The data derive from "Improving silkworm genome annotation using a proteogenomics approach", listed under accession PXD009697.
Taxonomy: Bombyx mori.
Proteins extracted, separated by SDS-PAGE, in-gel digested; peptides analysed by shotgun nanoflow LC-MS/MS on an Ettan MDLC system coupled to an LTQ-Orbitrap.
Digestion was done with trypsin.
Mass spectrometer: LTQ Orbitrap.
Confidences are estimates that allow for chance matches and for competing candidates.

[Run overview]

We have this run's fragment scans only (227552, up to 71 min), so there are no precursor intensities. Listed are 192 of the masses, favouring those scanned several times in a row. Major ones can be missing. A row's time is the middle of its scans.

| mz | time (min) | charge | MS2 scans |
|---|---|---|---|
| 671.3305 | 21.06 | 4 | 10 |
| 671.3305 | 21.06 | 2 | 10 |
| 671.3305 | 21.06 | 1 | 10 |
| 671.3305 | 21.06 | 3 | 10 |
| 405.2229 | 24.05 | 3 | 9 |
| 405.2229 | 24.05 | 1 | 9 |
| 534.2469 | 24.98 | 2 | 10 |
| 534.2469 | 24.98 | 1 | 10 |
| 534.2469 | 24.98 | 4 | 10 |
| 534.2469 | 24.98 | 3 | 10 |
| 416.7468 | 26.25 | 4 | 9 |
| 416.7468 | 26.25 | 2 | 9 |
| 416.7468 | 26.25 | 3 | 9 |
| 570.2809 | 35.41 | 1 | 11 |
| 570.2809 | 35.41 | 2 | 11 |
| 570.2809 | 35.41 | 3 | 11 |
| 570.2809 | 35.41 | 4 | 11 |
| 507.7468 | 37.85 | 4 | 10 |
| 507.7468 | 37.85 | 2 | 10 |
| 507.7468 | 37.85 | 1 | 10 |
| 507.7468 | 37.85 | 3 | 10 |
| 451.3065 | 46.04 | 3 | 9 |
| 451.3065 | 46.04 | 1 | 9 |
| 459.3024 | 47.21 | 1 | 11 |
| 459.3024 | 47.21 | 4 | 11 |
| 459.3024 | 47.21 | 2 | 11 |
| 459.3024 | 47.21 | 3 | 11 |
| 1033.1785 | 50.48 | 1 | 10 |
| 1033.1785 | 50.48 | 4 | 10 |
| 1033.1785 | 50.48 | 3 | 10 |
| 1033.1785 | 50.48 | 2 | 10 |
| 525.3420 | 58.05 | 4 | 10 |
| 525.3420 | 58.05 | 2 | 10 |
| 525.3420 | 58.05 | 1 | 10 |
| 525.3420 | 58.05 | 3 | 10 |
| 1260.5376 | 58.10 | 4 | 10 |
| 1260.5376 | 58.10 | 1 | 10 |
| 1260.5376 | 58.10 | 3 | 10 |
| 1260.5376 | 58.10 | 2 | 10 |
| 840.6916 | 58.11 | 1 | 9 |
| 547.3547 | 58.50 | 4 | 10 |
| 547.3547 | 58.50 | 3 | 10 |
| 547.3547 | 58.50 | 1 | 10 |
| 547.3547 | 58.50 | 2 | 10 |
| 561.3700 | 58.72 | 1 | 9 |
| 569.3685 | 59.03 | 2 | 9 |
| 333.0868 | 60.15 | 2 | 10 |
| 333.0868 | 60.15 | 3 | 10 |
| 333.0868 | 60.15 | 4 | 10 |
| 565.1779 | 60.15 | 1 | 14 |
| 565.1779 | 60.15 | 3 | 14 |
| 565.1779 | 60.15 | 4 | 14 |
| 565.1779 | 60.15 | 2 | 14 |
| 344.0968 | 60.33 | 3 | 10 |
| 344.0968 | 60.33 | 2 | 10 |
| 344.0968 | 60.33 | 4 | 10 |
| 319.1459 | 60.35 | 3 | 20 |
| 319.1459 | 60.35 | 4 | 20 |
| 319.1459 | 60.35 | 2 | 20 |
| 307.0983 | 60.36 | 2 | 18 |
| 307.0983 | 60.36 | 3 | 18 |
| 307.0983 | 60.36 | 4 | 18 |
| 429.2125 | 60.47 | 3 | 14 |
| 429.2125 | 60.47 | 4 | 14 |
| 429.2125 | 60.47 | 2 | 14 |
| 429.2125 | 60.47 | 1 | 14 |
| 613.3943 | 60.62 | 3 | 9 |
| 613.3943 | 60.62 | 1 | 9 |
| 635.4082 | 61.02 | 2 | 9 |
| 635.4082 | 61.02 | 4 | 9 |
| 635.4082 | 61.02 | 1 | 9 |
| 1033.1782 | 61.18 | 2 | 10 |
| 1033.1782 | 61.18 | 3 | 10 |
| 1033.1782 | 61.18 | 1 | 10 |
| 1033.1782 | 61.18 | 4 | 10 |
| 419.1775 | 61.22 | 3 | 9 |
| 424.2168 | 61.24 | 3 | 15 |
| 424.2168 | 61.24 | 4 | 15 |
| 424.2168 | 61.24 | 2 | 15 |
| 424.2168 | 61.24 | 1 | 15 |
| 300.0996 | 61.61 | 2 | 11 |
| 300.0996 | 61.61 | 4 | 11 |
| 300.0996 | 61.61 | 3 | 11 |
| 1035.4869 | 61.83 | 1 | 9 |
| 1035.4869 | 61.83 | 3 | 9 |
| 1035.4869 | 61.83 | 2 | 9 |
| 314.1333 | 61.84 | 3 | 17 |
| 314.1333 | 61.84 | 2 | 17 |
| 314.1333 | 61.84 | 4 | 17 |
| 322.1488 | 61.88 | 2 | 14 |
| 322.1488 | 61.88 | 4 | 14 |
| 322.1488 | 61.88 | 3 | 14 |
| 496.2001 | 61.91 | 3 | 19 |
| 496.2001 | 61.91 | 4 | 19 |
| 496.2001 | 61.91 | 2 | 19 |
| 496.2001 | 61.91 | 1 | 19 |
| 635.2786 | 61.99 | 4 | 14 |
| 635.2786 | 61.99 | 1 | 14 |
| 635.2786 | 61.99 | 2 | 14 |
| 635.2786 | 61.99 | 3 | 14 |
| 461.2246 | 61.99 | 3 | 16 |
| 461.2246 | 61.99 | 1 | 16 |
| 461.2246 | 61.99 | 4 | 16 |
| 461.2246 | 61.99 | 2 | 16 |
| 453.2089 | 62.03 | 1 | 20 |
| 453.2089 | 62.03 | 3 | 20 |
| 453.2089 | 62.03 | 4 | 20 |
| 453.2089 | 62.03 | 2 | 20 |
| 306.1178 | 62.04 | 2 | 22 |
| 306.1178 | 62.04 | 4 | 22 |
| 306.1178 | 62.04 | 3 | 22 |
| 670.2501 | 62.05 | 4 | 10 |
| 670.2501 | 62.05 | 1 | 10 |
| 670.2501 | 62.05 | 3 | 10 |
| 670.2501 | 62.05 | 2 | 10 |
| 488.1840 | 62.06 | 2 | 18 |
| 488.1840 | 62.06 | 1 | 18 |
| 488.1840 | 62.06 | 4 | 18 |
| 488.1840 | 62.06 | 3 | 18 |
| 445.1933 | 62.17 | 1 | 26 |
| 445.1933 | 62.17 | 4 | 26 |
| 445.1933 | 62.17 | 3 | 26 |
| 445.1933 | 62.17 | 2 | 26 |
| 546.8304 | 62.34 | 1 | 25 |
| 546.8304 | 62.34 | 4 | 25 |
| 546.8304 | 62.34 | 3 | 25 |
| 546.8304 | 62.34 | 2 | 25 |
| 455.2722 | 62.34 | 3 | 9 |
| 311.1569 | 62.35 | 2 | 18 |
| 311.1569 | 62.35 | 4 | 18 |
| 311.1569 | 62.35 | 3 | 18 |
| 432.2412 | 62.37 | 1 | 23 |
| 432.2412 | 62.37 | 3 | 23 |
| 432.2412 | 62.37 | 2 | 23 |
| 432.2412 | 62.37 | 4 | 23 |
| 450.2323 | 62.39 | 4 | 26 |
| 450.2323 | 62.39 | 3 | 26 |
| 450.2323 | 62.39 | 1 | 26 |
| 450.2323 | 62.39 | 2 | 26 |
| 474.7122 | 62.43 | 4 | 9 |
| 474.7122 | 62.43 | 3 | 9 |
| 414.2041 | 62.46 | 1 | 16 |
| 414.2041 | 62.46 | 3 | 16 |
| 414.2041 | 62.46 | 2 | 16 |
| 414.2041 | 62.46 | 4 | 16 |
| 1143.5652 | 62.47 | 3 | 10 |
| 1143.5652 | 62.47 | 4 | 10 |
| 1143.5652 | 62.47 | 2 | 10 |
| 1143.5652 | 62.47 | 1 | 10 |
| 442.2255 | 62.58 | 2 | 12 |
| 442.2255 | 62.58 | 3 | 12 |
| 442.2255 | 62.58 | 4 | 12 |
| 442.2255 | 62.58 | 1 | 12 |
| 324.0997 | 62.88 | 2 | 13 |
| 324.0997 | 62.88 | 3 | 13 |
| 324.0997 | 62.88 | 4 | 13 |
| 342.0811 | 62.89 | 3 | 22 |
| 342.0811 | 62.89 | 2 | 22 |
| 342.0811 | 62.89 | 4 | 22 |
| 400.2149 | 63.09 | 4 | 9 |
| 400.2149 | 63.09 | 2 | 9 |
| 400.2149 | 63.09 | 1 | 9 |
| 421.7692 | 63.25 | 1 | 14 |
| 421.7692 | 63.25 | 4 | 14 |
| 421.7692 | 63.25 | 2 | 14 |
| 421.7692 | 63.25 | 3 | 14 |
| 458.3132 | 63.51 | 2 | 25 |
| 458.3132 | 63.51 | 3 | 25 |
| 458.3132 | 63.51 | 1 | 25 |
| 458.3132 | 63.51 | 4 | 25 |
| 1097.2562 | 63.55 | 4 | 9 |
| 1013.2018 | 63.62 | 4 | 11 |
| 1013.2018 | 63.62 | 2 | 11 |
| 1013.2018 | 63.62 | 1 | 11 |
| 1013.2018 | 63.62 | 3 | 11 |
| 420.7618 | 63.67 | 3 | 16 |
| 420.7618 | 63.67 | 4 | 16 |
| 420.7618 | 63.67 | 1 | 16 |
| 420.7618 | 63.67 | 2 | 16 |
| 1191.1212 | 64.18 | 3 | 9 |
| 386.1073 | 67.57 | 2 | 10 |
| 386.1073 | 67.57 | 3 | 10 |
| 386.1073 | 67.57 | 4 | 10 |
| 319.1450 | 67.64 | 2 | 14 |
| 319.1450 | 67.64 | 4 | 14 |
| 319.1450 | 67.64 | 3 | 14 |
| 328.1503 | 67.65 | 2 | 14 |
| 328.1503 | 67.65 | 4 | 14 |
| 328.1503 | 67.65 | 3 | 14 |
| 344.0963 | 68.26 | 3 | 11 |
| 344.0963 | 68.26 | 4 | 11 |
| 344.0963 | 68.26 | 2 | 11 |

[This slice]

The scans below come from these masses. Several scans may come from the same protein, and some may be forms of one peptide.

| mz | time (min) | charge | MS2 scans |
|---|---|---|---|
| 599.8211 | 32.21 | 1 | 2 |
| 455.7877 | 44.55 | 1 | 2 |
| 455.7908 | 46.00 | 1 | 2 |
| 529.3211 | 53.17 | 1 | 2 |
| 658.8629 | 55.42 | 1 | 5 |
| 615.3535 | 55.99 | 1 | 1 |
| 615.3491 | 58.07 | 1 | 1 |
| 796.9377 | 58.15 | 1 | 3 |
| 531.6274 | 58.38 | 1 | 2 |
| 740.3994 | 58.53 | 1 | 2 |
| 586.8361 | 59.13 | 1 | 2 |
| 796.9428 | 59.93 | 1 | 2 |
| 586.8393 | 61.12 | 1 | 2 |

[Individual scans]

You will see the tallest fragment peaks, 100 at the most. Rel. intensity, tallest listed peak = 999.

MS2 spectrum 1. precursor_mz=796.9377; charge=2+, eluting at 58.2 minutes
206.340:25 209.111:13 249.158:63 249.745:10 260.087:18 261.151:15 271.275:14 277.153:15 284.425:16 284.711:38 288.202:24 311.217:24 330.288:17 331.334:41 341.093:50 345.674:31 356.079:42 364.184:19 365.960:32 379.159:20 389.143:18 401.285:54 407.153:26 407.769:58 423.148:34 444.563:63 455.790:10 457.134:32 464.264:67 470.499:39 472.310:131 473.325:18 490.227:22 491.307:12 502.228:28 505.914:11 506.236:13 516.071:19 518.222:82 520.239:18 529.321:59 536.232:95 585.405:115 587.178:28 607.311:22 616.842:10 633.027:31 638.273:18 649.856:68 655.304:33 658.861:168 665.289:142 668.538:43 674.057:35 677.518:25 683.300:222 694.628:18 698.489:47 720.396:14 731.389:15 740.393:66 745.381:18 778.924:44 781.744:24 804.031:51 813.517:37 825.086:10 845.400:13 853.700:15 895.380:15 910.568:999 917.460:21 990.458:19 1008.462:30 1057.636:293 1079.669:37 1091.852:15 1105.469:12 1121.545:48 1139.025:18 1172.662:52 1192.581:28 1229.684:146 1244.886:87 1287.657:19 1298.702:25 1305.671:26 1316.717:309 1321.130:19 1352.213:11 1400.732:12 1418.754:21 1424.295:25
Ions assigned: a2 (249.158), internal-SGD (260.087), b2 (277.153), y2 (288.202), b3 (364.184), y3 (401.285), internal-SGDF (407.153), internal-YSGD (423.148), y8²⁺ (455.790), b5-H2O (518.222), y9²⁺ (529.321), b5 (536.232), y5 (585.405), y12-H2O²⁺ (649.856), a6 (655.304), y12²⁺ (658.861), b6-H2O (665.289), b6 (683.300), y6 (698.489), y13-H2O²⁺ (731.389), y13²⁺ (740.393), y7 (813.517), b8 (895.380), y8 (910.568), b9-H2O (990.458), b9 (1008.462), y9 (1057.636), b10 (1121.545), y10 (1172.662), b11 (1192.581), y11 (1229.684), b12-H2O (1287.657), y12-H2O (1298.702), b12 (1305.671), y12 (1316.717), b13-H2O (1400.732), b13 (1418.754)
Possible identities: {"LYSGDFPDILALLR": "99%"}
Protein: Apolipophorins (A0A8R2AHC4)

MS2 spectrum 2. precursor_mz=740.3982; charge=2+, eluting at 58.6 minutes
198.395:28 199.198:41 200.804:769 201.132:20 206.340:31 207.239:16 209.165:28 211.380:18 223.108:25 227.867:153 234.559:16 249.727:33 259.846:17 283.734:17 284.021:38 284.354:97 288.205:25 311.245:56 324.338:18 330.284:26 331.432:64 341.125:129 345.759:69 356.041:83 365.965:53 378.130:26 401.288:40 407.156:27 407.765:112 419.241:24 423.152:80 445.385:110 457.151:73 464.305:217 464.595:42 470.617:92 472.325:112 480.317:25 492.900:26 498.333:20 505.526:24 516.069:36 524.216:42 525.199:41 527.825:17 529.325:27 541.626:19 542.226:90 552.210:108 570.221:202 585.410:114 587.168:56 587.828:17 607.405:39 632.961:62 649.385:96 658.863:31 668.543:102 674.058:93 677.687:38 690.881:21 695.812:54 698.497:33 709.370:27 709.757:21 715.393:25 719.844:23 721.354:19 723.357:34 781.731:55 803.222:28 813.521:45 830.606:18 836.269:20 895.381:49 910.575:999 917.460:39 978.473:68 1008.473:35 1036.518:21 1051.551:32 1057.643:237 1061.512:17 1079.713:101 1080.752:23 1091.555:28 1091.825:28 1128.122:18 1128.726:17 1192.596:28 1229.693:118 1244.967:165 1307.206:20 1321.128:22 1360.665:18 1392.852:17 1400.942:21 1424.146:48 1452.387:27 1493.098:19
Relative to scan 1, the neutral mass is about 113.08 Da lighter. Shared peaks include scan 1's y5, y6, y7, y8, y9, y9²⁺, y11 and y12²⁺. Shifted by that mass: scan 1's b5 to 423.152 (b4 here), b6 to 570.221 (b5 here), b9 to 895.381 (b8 here), b10 to 1008.473 (b9 here), b12 to 1192.596 (b11 here).
Ions assigned: a2 (223.108), y2 (288.205), y3 (401.288), internal-SGDF (407.156), b4 (423.152), y4 (472.325), y9²⁺ (529.325), a5 (542.226), b5-H2O (552.210), b5 (570.221), y5 (585.410), y12²⁺ (658.863), y6 (698.497), y7 (813.521), b8 (895.381), y8 (910.575), b9 (1008.473), y9 (1057.643), b11 (1192.596), y11 (1229.693)
Possible identities: {"YSGDFPDILALLR": "99%"}
Protein: Apolipophorins (A0A8R2AHC4)

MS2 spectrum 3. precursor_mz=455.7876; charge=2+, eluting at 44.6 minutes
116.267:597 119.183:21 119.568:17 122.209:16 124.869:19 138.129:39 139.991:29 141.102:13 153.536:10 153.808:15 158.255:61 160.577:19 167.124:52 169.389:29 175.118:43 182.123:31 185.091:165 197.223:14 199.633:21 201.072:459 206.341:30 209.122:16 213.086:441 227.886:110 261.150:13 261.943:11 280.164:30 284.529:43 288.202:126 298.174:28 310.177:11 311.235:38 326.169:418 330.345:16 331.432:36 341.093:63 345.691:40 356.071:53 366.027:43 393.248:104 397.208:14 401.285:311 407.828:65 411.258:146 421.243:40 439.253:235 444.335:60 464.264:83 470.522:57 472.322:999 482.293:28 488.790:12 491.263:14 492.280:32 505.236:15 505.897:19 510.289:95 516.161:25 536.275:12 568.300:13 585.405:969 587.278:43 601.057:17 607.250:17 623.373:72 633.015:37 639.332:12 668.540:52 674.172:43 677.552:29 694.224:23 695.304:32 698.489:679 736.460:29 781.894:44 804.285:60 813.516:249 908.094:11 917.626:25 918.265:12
Compared with scan 2, this peptide measures about 569.22 Da lighter. The peaks in common include scan 2's y2, y3, y4, y5, y6 and y7. Moved by the same mass: that scan's b8 to 326.169 (b3 here), b9 to 439.253 (b4 here), b11 to 623.373 (b6 here).
Ions assigned: y1 (175.118), a2 (185.091), b2 (213.086), y2 (288.202), a3 (298.174), b3 (326.169), y3 (401.285), a4 (411.258), b4-H2O (421.243), b4 (439.253), y4 (472.322), a5 (482.293), b5-H2O (492.280), b5 (510.289), y5 (585.405), b6 (623.373), y6 (698.489), b7 (736.460), y7 (813.516)
Possible identities: {"PDILALLR": "99%"}
Protein: Apolipophorins (A0A8R2AHC4)

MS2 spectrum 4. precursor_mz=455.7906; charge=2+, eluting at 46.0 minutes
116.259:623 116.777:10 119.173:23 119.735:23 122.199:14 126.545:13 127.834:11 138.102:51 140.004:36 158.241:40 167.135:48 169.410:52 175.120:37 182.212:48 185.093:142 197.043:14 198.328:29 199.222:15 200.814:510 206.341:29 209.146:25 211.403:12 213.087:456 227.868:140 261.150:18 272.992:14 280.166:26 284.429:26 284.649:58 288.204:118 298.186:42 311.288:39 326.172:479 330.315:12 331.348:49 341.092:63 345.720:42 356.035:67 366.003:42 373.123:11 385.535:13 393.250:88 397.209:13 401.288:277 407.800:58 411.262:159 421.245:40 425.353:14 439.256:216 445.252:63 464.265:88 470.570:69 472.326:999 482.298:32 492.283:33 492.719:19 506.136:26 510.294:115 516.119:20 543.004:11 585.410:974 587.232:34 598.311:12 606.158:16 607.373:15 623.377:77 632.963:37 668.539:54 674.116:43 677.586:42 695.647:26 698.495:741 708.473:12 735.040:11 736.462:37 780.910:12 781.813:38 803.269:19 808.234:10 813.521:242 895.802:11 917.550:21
The same precursor as scan 3. Shared peaks include that scan's b7, y1, y2, y3, y4, y5, y6 and y7.
Ions assigned: y1 (175.120), a2 (185.093), b2 (213.087), y2 (288.204), b3 (326.172), y3 (401.288), a4 (411.262), b4-H2O (421.245), b4 (439.256), y4 (472.326), a5 (482.298), b5-H2O (492.283), b5 (510.294), y5 (585.410), b6 (623.377), y6 (698.495), b7 (736.462), y7 (813.521)
Possible identities: {"PDILALLR": "99%"}
Protein: Apolipophorins (A0A8R2AHC4)

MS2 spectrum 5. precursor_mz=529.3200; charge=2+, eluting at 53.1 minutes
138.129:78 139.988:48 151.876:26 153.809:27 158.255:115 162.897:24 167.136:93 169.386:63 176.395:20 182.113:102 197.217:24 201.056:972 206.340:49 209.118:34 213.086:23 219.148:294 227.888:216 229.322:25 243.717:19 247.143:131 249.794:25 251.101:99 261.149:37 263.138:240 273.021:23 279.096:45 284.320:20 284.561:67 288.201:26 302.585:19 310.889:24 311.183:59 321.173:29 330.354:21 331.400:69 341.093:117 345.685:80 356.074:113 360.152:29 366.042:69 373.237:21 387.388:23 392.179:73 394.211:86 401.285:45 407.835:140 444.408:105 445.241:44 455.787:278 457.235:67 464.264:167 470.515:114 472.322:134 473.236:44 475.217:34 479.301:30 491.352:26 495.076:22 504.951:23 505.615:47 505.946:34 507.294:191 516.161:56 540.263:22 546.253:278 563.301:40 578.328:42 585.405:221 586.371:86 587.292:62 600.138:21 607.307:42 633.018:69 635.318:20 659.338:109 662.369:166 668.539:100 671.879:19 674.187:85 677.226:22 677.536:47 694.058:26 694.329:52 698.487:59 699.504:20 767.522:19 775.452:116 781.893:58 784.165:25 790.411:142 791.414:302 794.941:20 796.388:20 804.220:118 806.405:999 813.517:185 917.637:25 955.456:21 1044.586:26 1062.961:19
Against scan 4, the neutral mass is about 147.06 Da heavier. Recurring here: scan 4's y2, y3, y4, y5, y6 and y7. Shifted by that mass: scan 4's b2 to 360.152 (b3 here), b3 to 473.236 (b4 here).
Ions assigned: y2 (288.201), b3 (360.152), y3 (401.285), a4 (445.241), y8²⁺ (455.787), y4 (472.322), b4 (473.236), y5 (585.405), y6 (698.487), y7 (813.517)
Possible identities: {"FPDILALLR": "90%"}
Protein: Apolipophorins (A0A8R2AHC4)

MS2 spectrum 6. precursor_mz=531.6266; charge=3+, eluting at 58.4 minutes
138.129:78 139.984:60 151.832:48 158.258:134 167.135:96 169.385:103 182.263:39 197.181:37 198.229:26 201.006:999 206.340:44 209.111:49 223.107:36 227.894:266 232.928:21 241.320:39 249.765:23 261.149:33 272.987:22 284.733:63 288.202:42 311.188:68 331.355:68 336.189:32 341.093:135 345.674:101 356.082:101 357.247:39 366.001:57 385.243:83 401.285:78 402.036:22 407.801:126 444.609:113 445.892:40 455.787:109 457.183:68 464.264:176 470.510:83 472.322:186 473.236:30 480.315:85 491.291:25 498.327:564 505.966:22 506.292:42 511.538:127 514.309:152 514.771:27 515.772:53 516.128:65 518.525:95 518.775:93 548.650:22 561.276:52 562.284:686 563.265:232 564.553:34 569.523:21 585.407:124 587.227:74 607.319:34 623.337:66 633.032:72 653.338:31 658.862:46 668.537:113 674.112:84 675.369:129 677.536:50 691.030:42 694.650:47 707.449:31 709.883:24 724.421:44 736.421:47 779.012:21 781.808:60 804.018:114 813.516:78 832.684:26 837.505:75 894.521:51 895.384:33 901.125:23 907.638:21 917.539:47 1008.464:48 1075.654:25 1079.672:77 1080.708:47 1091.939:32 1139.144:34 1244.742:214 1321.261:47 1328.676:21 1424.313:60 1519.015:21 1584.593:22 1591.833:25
Same neutral mass as scan 1, in a different charge state and at about the same time. Shared peaks include that scan's b8, b9, y2, y3, y5, y7, y8²⁺ and y12²⁺.
Ions assigned: y2 (288.202), a3 (336.189), y3 (401.285), y8²⁺ (455.787), y4 (472.322), y5 (585.407), y12²⁺ (658.862), y7 (813.516), b8 (895.384), b9 (1008.464)
Possible identities: {"LYSGDFPDILALLR": "90%"}
Protein: Apolipophorins (A0A8R2AHC4)

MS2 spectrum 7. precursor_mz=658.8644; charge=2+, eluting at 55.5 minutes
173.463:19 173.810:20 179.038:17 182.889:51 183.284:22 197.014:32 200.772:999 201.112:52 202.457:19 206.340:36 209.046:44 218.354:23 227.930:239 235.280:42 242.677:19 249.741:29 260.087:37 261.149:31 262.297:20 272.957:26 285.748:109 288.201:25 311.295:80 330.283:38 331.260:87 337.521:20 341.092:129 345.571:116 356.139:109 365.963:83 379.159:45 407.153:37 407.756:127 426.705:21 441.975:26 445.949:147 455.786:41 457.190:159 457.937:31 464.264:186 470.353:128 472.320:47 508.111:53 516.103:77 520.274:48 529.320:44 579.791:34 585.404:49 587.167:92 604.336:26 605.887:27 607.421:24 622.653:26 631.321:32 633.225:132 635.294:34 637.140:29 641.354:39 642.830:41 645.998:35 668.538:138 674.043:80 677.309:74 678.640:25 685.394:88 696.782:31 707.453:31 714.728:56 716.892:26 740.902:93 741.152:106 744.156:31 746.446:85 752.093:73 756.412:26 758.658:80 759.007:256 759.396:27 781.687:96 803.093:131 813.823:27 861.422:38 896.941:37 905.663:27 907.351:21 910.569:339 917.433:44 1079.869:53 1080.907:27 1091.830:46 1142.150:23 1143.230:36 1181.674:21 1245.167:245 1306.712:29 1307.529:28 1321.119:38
Compared with scan 2, the neutral mass is about 163.07 Da lighter. The peaks in common include scan 2's y2, y4, y5, y8 and y9²⁺. Shifted by that mass: scan 2's b4 to 260.087 (b3 here), b5 to 407.153 (b4 here).
Ions assigned: b3 (260.087), y2 (288.201), a4 (379.159), b4 (407.153), y8²⁺ (455.786), y4 (472.320), y9²⁺ (529.320), y5 (585.404), y8 (910.569)
Possible identities: {"SGDFPDILALLR": "55%", "other": "45%"}
Protein: Apolipophorins (A0A8R2AHC4), if the peptide is right

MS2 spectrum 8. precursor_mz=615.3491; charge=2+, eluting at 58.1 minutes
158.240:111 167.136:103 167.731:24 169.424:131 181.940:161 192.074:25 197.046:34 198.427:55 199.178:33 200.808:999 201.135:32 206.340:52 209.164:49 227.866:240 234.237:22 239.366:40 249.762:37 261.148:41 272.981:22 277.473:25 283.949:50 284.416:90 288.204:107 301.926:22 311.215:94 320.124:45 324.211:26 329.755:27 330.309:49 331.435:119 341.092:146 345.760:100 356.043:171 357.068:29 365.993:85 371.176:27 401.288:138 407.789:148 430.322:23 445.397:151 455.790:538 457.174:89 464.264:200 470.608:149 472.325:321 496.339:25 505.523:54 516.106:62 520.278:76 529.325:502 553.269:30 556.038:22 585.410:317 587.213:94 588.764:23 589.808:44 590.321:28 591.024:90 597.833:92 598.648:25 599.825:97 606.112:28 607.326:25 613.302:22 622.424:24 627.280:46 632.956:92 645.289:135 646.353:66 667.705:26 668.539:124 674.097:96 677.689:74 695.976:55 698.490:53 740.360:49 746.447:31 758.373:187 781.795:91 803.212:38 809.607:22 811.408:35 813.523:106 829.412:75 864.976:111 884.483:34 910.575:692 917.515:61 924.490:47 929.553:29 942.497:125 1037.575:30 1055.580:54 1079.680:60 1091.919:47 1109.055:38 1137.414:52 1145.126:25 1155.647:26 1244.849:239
Compared with scan 5, the neutral mass is about 172.06 Da heavier. The peaks in common include that scan's y2, y3, y4, y5, y6, y7 and y8²⁺. Shifted by that mass: scan 5's b4 to 645.289 (b6 here).
Ions assigned: y2 (288.204), b3 (320.124), y3 (401.288), y8²⁺ (455.790), y4 (472.325), y9²⁺ (529.325), y5 (585.410), b6-H2O (627.280), b6 (645.289), y6 (698.490), b7-H2O (740.360), b7 (758.373), b8-H2O (811.408), y7 (813.523), b8 (829.412), y8 (910.575), b9-H2O (924.490), b9 (942.497), b10-H2O (1037.575), b10 (1055.580), y10-NH3 (1155.647)
Possible identities: {"GDFPDILALLR": "99%"}
Protein: Apolipophorins (A0A8R2AHC4)

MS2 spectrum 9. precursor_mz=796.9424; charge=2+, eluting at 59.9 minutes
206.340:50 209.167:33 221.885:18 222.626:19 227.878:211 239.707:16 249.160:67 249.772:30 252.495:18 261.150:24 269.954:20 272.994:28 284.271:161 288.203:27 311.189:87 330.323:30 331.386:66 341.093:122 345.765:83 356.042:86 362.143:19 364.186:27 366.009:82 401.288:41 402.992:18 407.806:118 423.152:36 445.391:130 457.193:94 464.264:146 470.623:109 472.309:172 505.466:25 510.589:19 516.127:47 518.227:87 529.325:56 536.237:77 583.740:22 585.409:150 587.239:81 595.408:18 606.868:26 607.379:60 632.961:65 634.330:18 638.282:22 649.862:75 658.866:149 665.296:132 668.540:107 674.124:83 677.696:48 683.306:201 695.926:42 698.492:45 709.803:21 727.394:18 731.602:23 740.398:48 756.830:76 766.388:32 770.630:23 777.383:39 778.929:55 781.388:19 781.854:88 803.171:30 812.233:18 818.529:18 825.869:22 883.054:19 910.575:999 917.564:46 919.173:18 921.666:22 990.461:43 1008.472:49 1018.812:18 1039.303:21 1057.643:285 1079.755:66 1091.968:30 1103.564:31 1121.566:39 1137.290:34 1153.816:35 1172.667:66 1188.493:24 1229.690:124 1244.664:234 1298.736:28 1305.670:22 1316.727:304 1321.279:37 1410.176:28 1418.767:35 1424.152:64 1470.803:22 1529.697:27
The same precursor as scan 1, but 2 min later. Recurring here: that scan's y8, y9, y9²⁺, y10, y11, y12, y12²⁺ and y13²⁺.
Ions assigned: a2 (249.160), y2 (288.203), b3 (364.186), y3 (401.288), internal-YSGD (423.152), b5-H2O (518.227), y9²⁺ (529.325), b5 (536.237), y5 (585.409), y12-H2O²⁺ (649.862), y12²⁺ (658.866), b6-H2O (665.296), b6 (683.306), y6 (698.492), y13²⁺ (740.398), y8 (910.575), b9-H2O (990.461), b9 (1008.472), y9 (1057.643), b10 (1121.566), y10 (1172.667), y11 (1229.690), b12 (1305.670), y12 (1316.727), b13 (1418.767)
Possible identities: {"LYSGDFPDILALLR": "99%"}
Protein: Apolipophorins (A0A8R2AHC4)

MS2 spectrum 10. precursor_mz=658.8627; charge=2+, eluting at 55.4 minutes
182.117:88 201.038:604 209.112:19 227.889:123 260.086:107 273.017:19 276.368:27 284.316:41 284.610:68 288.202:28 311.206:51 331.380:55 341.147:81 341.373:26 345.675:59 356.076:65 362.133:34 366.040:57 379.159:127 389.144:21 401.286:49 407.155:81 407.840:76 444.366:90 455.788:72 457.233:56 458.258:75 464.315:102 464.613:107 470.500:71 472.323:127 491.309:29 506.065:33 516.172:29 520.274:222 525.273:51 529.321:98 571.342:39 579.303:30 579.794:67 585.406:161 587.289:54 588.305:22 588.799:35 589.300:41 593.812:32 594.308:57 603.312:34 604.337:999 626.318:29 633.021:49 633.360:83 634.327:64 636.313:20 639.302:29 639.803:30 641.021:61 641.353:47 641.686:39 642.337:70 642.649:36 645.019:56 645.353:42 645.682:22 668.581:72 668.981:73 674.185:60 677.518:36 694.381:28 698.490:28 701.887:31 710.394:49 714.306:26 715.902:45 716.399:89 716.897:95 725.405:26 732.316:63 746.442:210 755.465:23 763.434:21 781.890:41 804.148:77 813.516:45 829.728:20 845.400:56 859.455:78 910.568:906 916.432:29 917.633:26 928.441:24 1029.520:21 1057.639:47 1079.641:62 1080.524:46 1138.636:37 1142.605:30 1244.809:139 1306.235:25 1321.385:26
Against scan 8, this peptide measures about 87.03 Da heavier. The peaks in common include scan 8's y3, y4, y5, y6, y7, y8, y8²⁺ and y9²⁺. Shifted by that mass: that scan's b3 to 407.155 (b4 here), b6 to 732.316 (b7 here), b7 to 845.400 (b8 here), b8 to 916.432 (b9 here), b9 to 1029.520 (b10 here).
Ions assigned: b3 (260.086), y2 (288.202), a4 (379.159), b4-H2O (389.144), y3 (401.286), b4 (407.155), y8²⁺ (455.788), y4 (472.323), y9²⁺ (529.321), y5 (585.406), y6 (698.490), b7-H2O (714.306), b7 (732.316), y7 (813.516), b8 (845.400), y8 (910.568), b9 (916.432), b10 (1029.520), y9 (1057.639), b11 (1142.605)
Possible identities: {"SGDFPDILALLR": "99%"}
Protein: Apolipophorins (A0A8R2AHC4)

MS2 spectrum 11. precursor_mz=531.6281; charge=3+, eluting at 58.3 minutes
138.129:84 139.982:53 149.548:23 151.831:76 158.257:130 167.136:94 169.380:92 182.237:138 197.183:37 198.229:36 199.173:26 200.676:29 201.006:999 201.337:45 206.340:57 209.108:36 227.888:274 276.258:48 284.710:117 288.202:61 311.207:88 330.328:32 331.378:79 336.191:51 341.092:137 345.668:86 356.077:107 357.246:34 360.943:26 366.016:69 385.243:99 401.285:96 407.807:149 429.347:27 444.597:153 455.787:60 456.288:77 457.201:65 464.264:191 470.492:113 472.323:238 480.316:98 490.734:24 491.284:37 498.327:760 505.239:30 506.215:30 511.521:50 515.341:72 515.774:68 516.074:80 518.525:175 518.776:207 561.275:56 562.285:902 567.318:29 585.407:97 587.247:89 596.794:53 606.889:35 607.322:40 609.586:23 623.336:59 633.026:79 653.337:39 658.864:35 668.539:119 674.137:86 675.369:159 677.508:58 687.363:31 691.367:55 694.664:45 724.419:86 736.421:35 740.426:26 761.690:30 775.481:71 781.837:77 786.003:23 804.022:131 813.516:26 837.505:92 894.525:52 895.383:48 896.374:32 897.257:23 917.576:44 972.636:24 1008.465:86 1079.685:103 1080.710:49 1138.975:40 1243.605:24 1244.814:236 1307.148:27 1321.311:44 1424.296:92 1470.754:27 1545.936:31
The same neutral mass as scan 1, at another charge and at about the same time. Shared peaks include that scan's b8, b9, y2, y3, y5, y7, y8²⁺ and y12²⁺.
Ions assigned: y2 (288.202), a3 (336.191), y3 (401.285), y8²⁺ (455.787), y4 (472.323), y5 (585.407), y12²⁺ (658.864), y7 (813.516), b8 (895.383), b9 (1008.465)
Possible identities: {"LYSGDFPDILALLR": "90%"}
Protein: Apolipophorins (A0A8R2AHC4)

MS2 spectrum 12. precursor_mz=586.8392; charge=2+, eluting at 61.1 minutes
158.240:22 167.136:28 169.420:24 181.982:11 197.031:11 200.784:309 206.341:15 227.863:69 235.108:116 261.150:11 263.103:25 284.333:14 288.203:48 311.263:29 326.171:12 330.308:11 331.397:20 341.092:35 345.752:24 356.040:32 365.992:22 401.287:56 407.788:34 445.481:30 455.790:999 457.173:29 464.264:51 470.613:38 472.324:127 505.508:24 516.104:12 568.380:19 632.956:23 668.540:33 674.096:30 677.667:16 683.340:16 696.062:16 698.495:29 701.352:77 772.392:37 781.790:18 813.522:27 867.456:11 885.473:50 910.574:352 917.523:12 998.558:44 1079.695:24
Relative to scan 8, this peptide measures about 57.02 Da lighter. The peaks in common include that scan's y2, y3, y4, y6, y7, y8 and y8²⁺. Shifted by that mass: that scan's b3 to 263.103 (b2 here), b7 to 701.352 (b6 here), b8 to 772.392 (b7 here), b9 to 885.473 (b8 here), b10 to 998.558 (b9 here).
Ions assigned: a2 (235.108), b2 (263.103), y2 (288.203), internal-PDI (326.171), y3 (401.287), y8²⁺ (455.790), b4-H2O (457.173), y4 (472.324), y5-NH3 (568.380), b6-H2O (683.340), y6 (698.495), b6 (701.352), b7 (772.392), y7 (813.522), b8-H2O (867.456), b8 (885.473), y8 (910.574), b9 (998.558)
Possible identities: {"DFPDILALLR": "99%"}
Protein: Apolipophorins (A0A8R2AHC4)

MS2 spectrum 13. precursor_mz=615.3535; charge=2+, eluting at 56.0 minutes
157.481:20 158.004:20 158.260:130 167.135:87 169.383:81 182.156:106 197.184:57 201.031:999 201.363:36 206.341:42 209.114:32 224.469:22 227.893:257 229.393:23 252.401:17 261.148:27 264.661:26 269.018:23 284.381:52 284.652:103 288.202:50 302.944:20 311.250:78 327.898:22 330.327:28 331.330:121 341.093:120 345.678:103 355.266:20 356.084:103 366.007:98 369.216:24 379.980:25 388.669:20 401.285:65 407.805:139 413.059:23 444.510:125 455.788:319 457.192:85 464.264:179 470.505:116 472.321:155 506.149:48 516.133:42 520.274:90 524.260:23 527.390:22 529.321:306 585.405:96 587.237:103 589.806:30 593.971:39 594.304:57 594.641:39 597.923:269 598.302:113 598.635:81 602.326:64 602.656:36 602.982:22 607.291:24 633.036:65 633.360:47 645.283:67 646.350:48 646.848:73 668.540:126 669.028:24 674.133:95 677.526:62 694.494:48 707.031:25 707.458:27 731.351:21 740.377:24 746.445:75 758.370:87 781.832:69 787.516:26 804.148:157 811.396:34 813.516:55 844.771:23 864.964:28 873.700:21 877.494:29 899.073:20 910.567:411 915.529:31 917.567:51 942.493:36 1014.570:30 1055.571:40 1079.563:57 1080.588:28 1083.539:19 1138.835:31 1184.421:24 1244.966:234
Same precursor as scan 8, but 2 min earlier. Shared peaks include scan 8's y2, y3, y4, y5, y7, y8, y8²⁺ and y9²⁺.
Ions assigned: y2 (288.202), y3 (401.285), y8²⁺ (455.788), y4 (472.321), y9²⁺ (529.321), y5 (585.405), b6 (645.283), b7 (758.370), b8-H2O (811.396), y7 (813.516), y8 (910.567), b9 (942.493), b10 (1055.571)
Possible identities: {"GDFPDILALLR": "90%"}
Protein: Apolipophorins (A0A8R2AHC4)

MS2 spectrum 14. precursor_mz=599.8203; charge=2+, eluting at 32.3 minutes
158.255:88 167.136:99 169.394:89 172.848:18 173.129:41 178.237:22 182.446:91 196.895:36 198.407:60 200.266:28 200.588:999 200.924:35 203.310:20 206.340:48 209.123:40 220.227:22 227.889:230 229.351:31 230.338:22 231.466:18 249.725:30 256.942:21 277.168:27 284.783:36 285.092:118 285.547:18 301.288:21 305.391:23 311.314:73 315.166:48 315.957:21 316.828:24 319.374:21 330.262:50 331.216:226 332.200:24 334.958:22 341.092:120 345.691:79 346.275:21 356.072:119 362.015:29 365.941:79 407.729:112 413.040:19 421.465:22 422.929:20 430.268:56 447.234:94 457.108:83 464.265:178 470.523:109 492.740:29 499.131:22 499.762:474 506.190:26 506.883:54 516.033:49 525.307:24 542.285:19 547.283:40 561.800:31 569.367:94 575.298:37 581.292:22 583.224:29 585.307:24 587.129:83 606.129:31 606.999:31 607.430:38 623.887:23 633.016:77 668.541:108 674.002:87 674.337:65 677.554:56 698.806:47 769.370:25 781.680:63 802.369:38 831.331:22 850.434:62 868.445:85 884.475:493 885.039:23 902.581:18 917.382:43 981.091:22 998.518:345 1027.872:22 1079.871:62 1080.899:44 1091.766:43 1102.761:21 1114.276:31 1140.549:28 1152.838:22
Ions assigned: a2 (173.129), b3 (315.166), y4 (430.268), y9²⁺ (499.762), b5 (525.307), y5-NH3 (542.285), y6 (674.337), b7 (769.370), b8-H2O (850.434), b8 (868.445), y8 (884.475), y9 (998.518)
Possible identities: {"SINPLDEVPSK": "95%"}
Protein: Apolipophorins (A0A8R2AHC4)

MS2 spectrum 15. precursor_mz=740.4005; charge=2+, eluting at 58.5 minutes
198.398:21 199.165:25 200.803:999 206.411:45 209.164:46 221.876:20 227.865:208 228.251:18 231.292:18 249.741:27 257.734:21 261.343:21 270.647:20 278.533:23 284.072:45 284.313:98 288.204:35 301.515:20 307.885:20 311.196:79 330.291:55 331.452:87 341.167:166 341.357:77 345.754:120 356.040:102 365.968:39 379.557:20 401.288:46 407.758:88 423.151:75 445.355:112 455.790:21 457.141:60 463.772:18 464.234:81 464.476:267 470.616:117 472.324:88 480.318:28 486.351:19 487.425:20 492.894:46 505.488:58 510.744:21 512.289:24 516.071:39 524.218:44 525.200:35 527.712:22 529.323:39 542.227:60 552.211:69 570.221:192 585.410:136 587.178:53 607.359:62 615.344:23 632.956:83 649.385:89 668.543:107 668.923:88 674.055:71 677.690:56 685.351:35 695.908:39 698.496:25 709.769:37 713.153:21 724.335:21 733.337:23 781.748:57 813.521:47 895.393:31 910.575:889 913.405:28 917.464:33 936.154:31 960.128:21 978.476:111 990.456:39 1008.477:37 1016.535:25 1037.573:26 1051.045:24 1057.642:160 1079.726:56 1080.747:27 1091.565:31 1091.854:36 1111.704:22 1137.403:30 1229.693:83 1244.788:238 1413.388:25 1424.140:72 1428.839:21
Same precursor as scan 2 and at about the same time. Shared peaks include scan 2's y4, y5, y6, y7, y8, y9, y9²⁺ and y11.
Ions assigned: y2 (288.204), y3 (401.288), b4 (423.151), y8²⁺ (455.790), y4 (472.324), y9²⁺ (529.323), a5 (542.227), b5-H2O (552.211), b5 (570.221), y5 (585.410), y11²⁺ (615.344), y6 (698.496), y7 (813.521), b8 (895.393), y8 (910.575), b9-H2O (990.456), b9 (1008.477), y9 (1057.642), y11 (1229.693)
Possible identities: {"YSGDFPDILALLR": "90%"}
Protein: Apolipophorins (A0A8R2AHC4)

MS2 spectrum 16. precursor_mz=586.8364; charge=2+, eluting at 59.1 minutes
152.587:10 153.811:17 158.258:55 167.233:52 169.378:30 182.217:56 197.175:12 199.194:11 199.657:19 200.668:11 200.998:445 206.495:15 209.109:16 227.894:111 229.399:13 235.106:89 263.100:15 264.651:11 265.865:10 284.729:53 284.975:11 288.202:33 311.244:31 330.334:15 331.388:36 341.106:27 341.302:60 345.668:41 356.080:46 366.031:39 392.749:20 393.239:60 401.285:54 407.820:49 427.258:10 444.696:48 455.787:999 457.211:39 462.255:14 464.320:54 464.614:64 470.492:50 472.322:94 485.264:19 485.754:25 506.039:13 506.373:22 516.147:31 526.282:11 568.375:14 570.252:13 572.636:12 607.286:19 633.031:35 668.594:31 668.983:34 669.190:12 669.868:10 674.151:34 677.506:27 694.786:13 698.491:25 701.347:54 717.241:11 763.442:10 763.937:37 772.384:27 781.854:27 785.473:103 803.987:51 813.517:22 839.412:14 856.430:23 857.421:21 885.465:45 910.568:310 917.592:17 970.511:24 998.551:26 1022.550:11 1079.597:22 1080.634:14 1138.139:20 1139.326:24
Same precursor as scan 12, but 2 min earlier. Recurring here: that scan's b9, y2, y3, y4, y6, y7, y8 and y8²⁺.
Ions assigned: a2 (235.106), b2 (263.100), y2 (288.202), y3 (401.285), y8²⁺ (455.787), y4 (472.322), y5-NH3 (568.375), b5-H2O (570.252), y6 (698.491), b6 (701.347), b7 (772.384), y7 (813.517), b8 (885.465), y8 (910.568), b9 (998.551)
Possible identities: {"DFPDILALLR": "99%"}
Protein: Apolipophorins (A0A8R2AHC4)

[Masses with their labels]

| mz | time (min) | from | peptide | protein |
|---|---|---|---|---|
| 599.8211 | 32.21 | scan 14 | SINPLDEVPSK | Apolipophorins (A0A8R2AHC4) |
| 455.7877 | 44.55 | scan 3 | PDILALLR | Apolipophorins (A0A8R2AHC4) |
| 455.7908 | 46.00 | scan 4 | PDILALLR | Apolipophorins (A0A8R2AHC4) |
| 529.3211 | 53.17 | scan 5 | FPDILALLR | Apolipophorins (A0A8R2AHC4) |
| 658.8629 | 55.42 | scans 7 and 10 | SGDFPDILALLR | Apolipophorins (A0A8R2AHC4) |
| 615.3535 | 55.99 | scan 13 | GDFPDILALLR | Apolipophorins (A0A8R2AHC4) |
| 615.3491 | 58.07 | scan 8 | GDFPDILALLR | Apolipophorins (A0A8R2AHC4) |
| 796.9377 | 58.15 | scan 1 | LYSGDFPDILALLR | Apolipophorins (A0A8R2AHC4) |
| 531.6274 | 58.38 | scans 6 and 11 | LYSGDFPDILALLR | Apolipophorins (A0A8R2AHC4) |
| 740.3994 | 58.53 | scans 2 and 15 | YSGDFPDILALLR | Apolipophorins (A0A8R2AHC4) |
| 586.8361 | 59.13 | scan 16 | DFPDILALLR | Apolipophorins (A0A8R2AHC4) |
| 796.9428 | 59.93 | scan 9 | LYSGDFPDILALLR | Apolipophorins (A0A8R2AHC4) |
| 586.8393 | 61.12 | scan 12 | DFPDILALLR | Apolipophorins (A0A8R2AHC4) |

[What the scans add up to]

- Scans 1, 2, 3, 4, 5, 6, 8, 9, 10, 11, 12, 13, 14, 15 and 16: 8 peptides of Apolipophorins (A0A8R2AHC4). These scans cover residues 2714-2727 and 2733-2743 of its 3317 residues. Scan 7 may belong here too.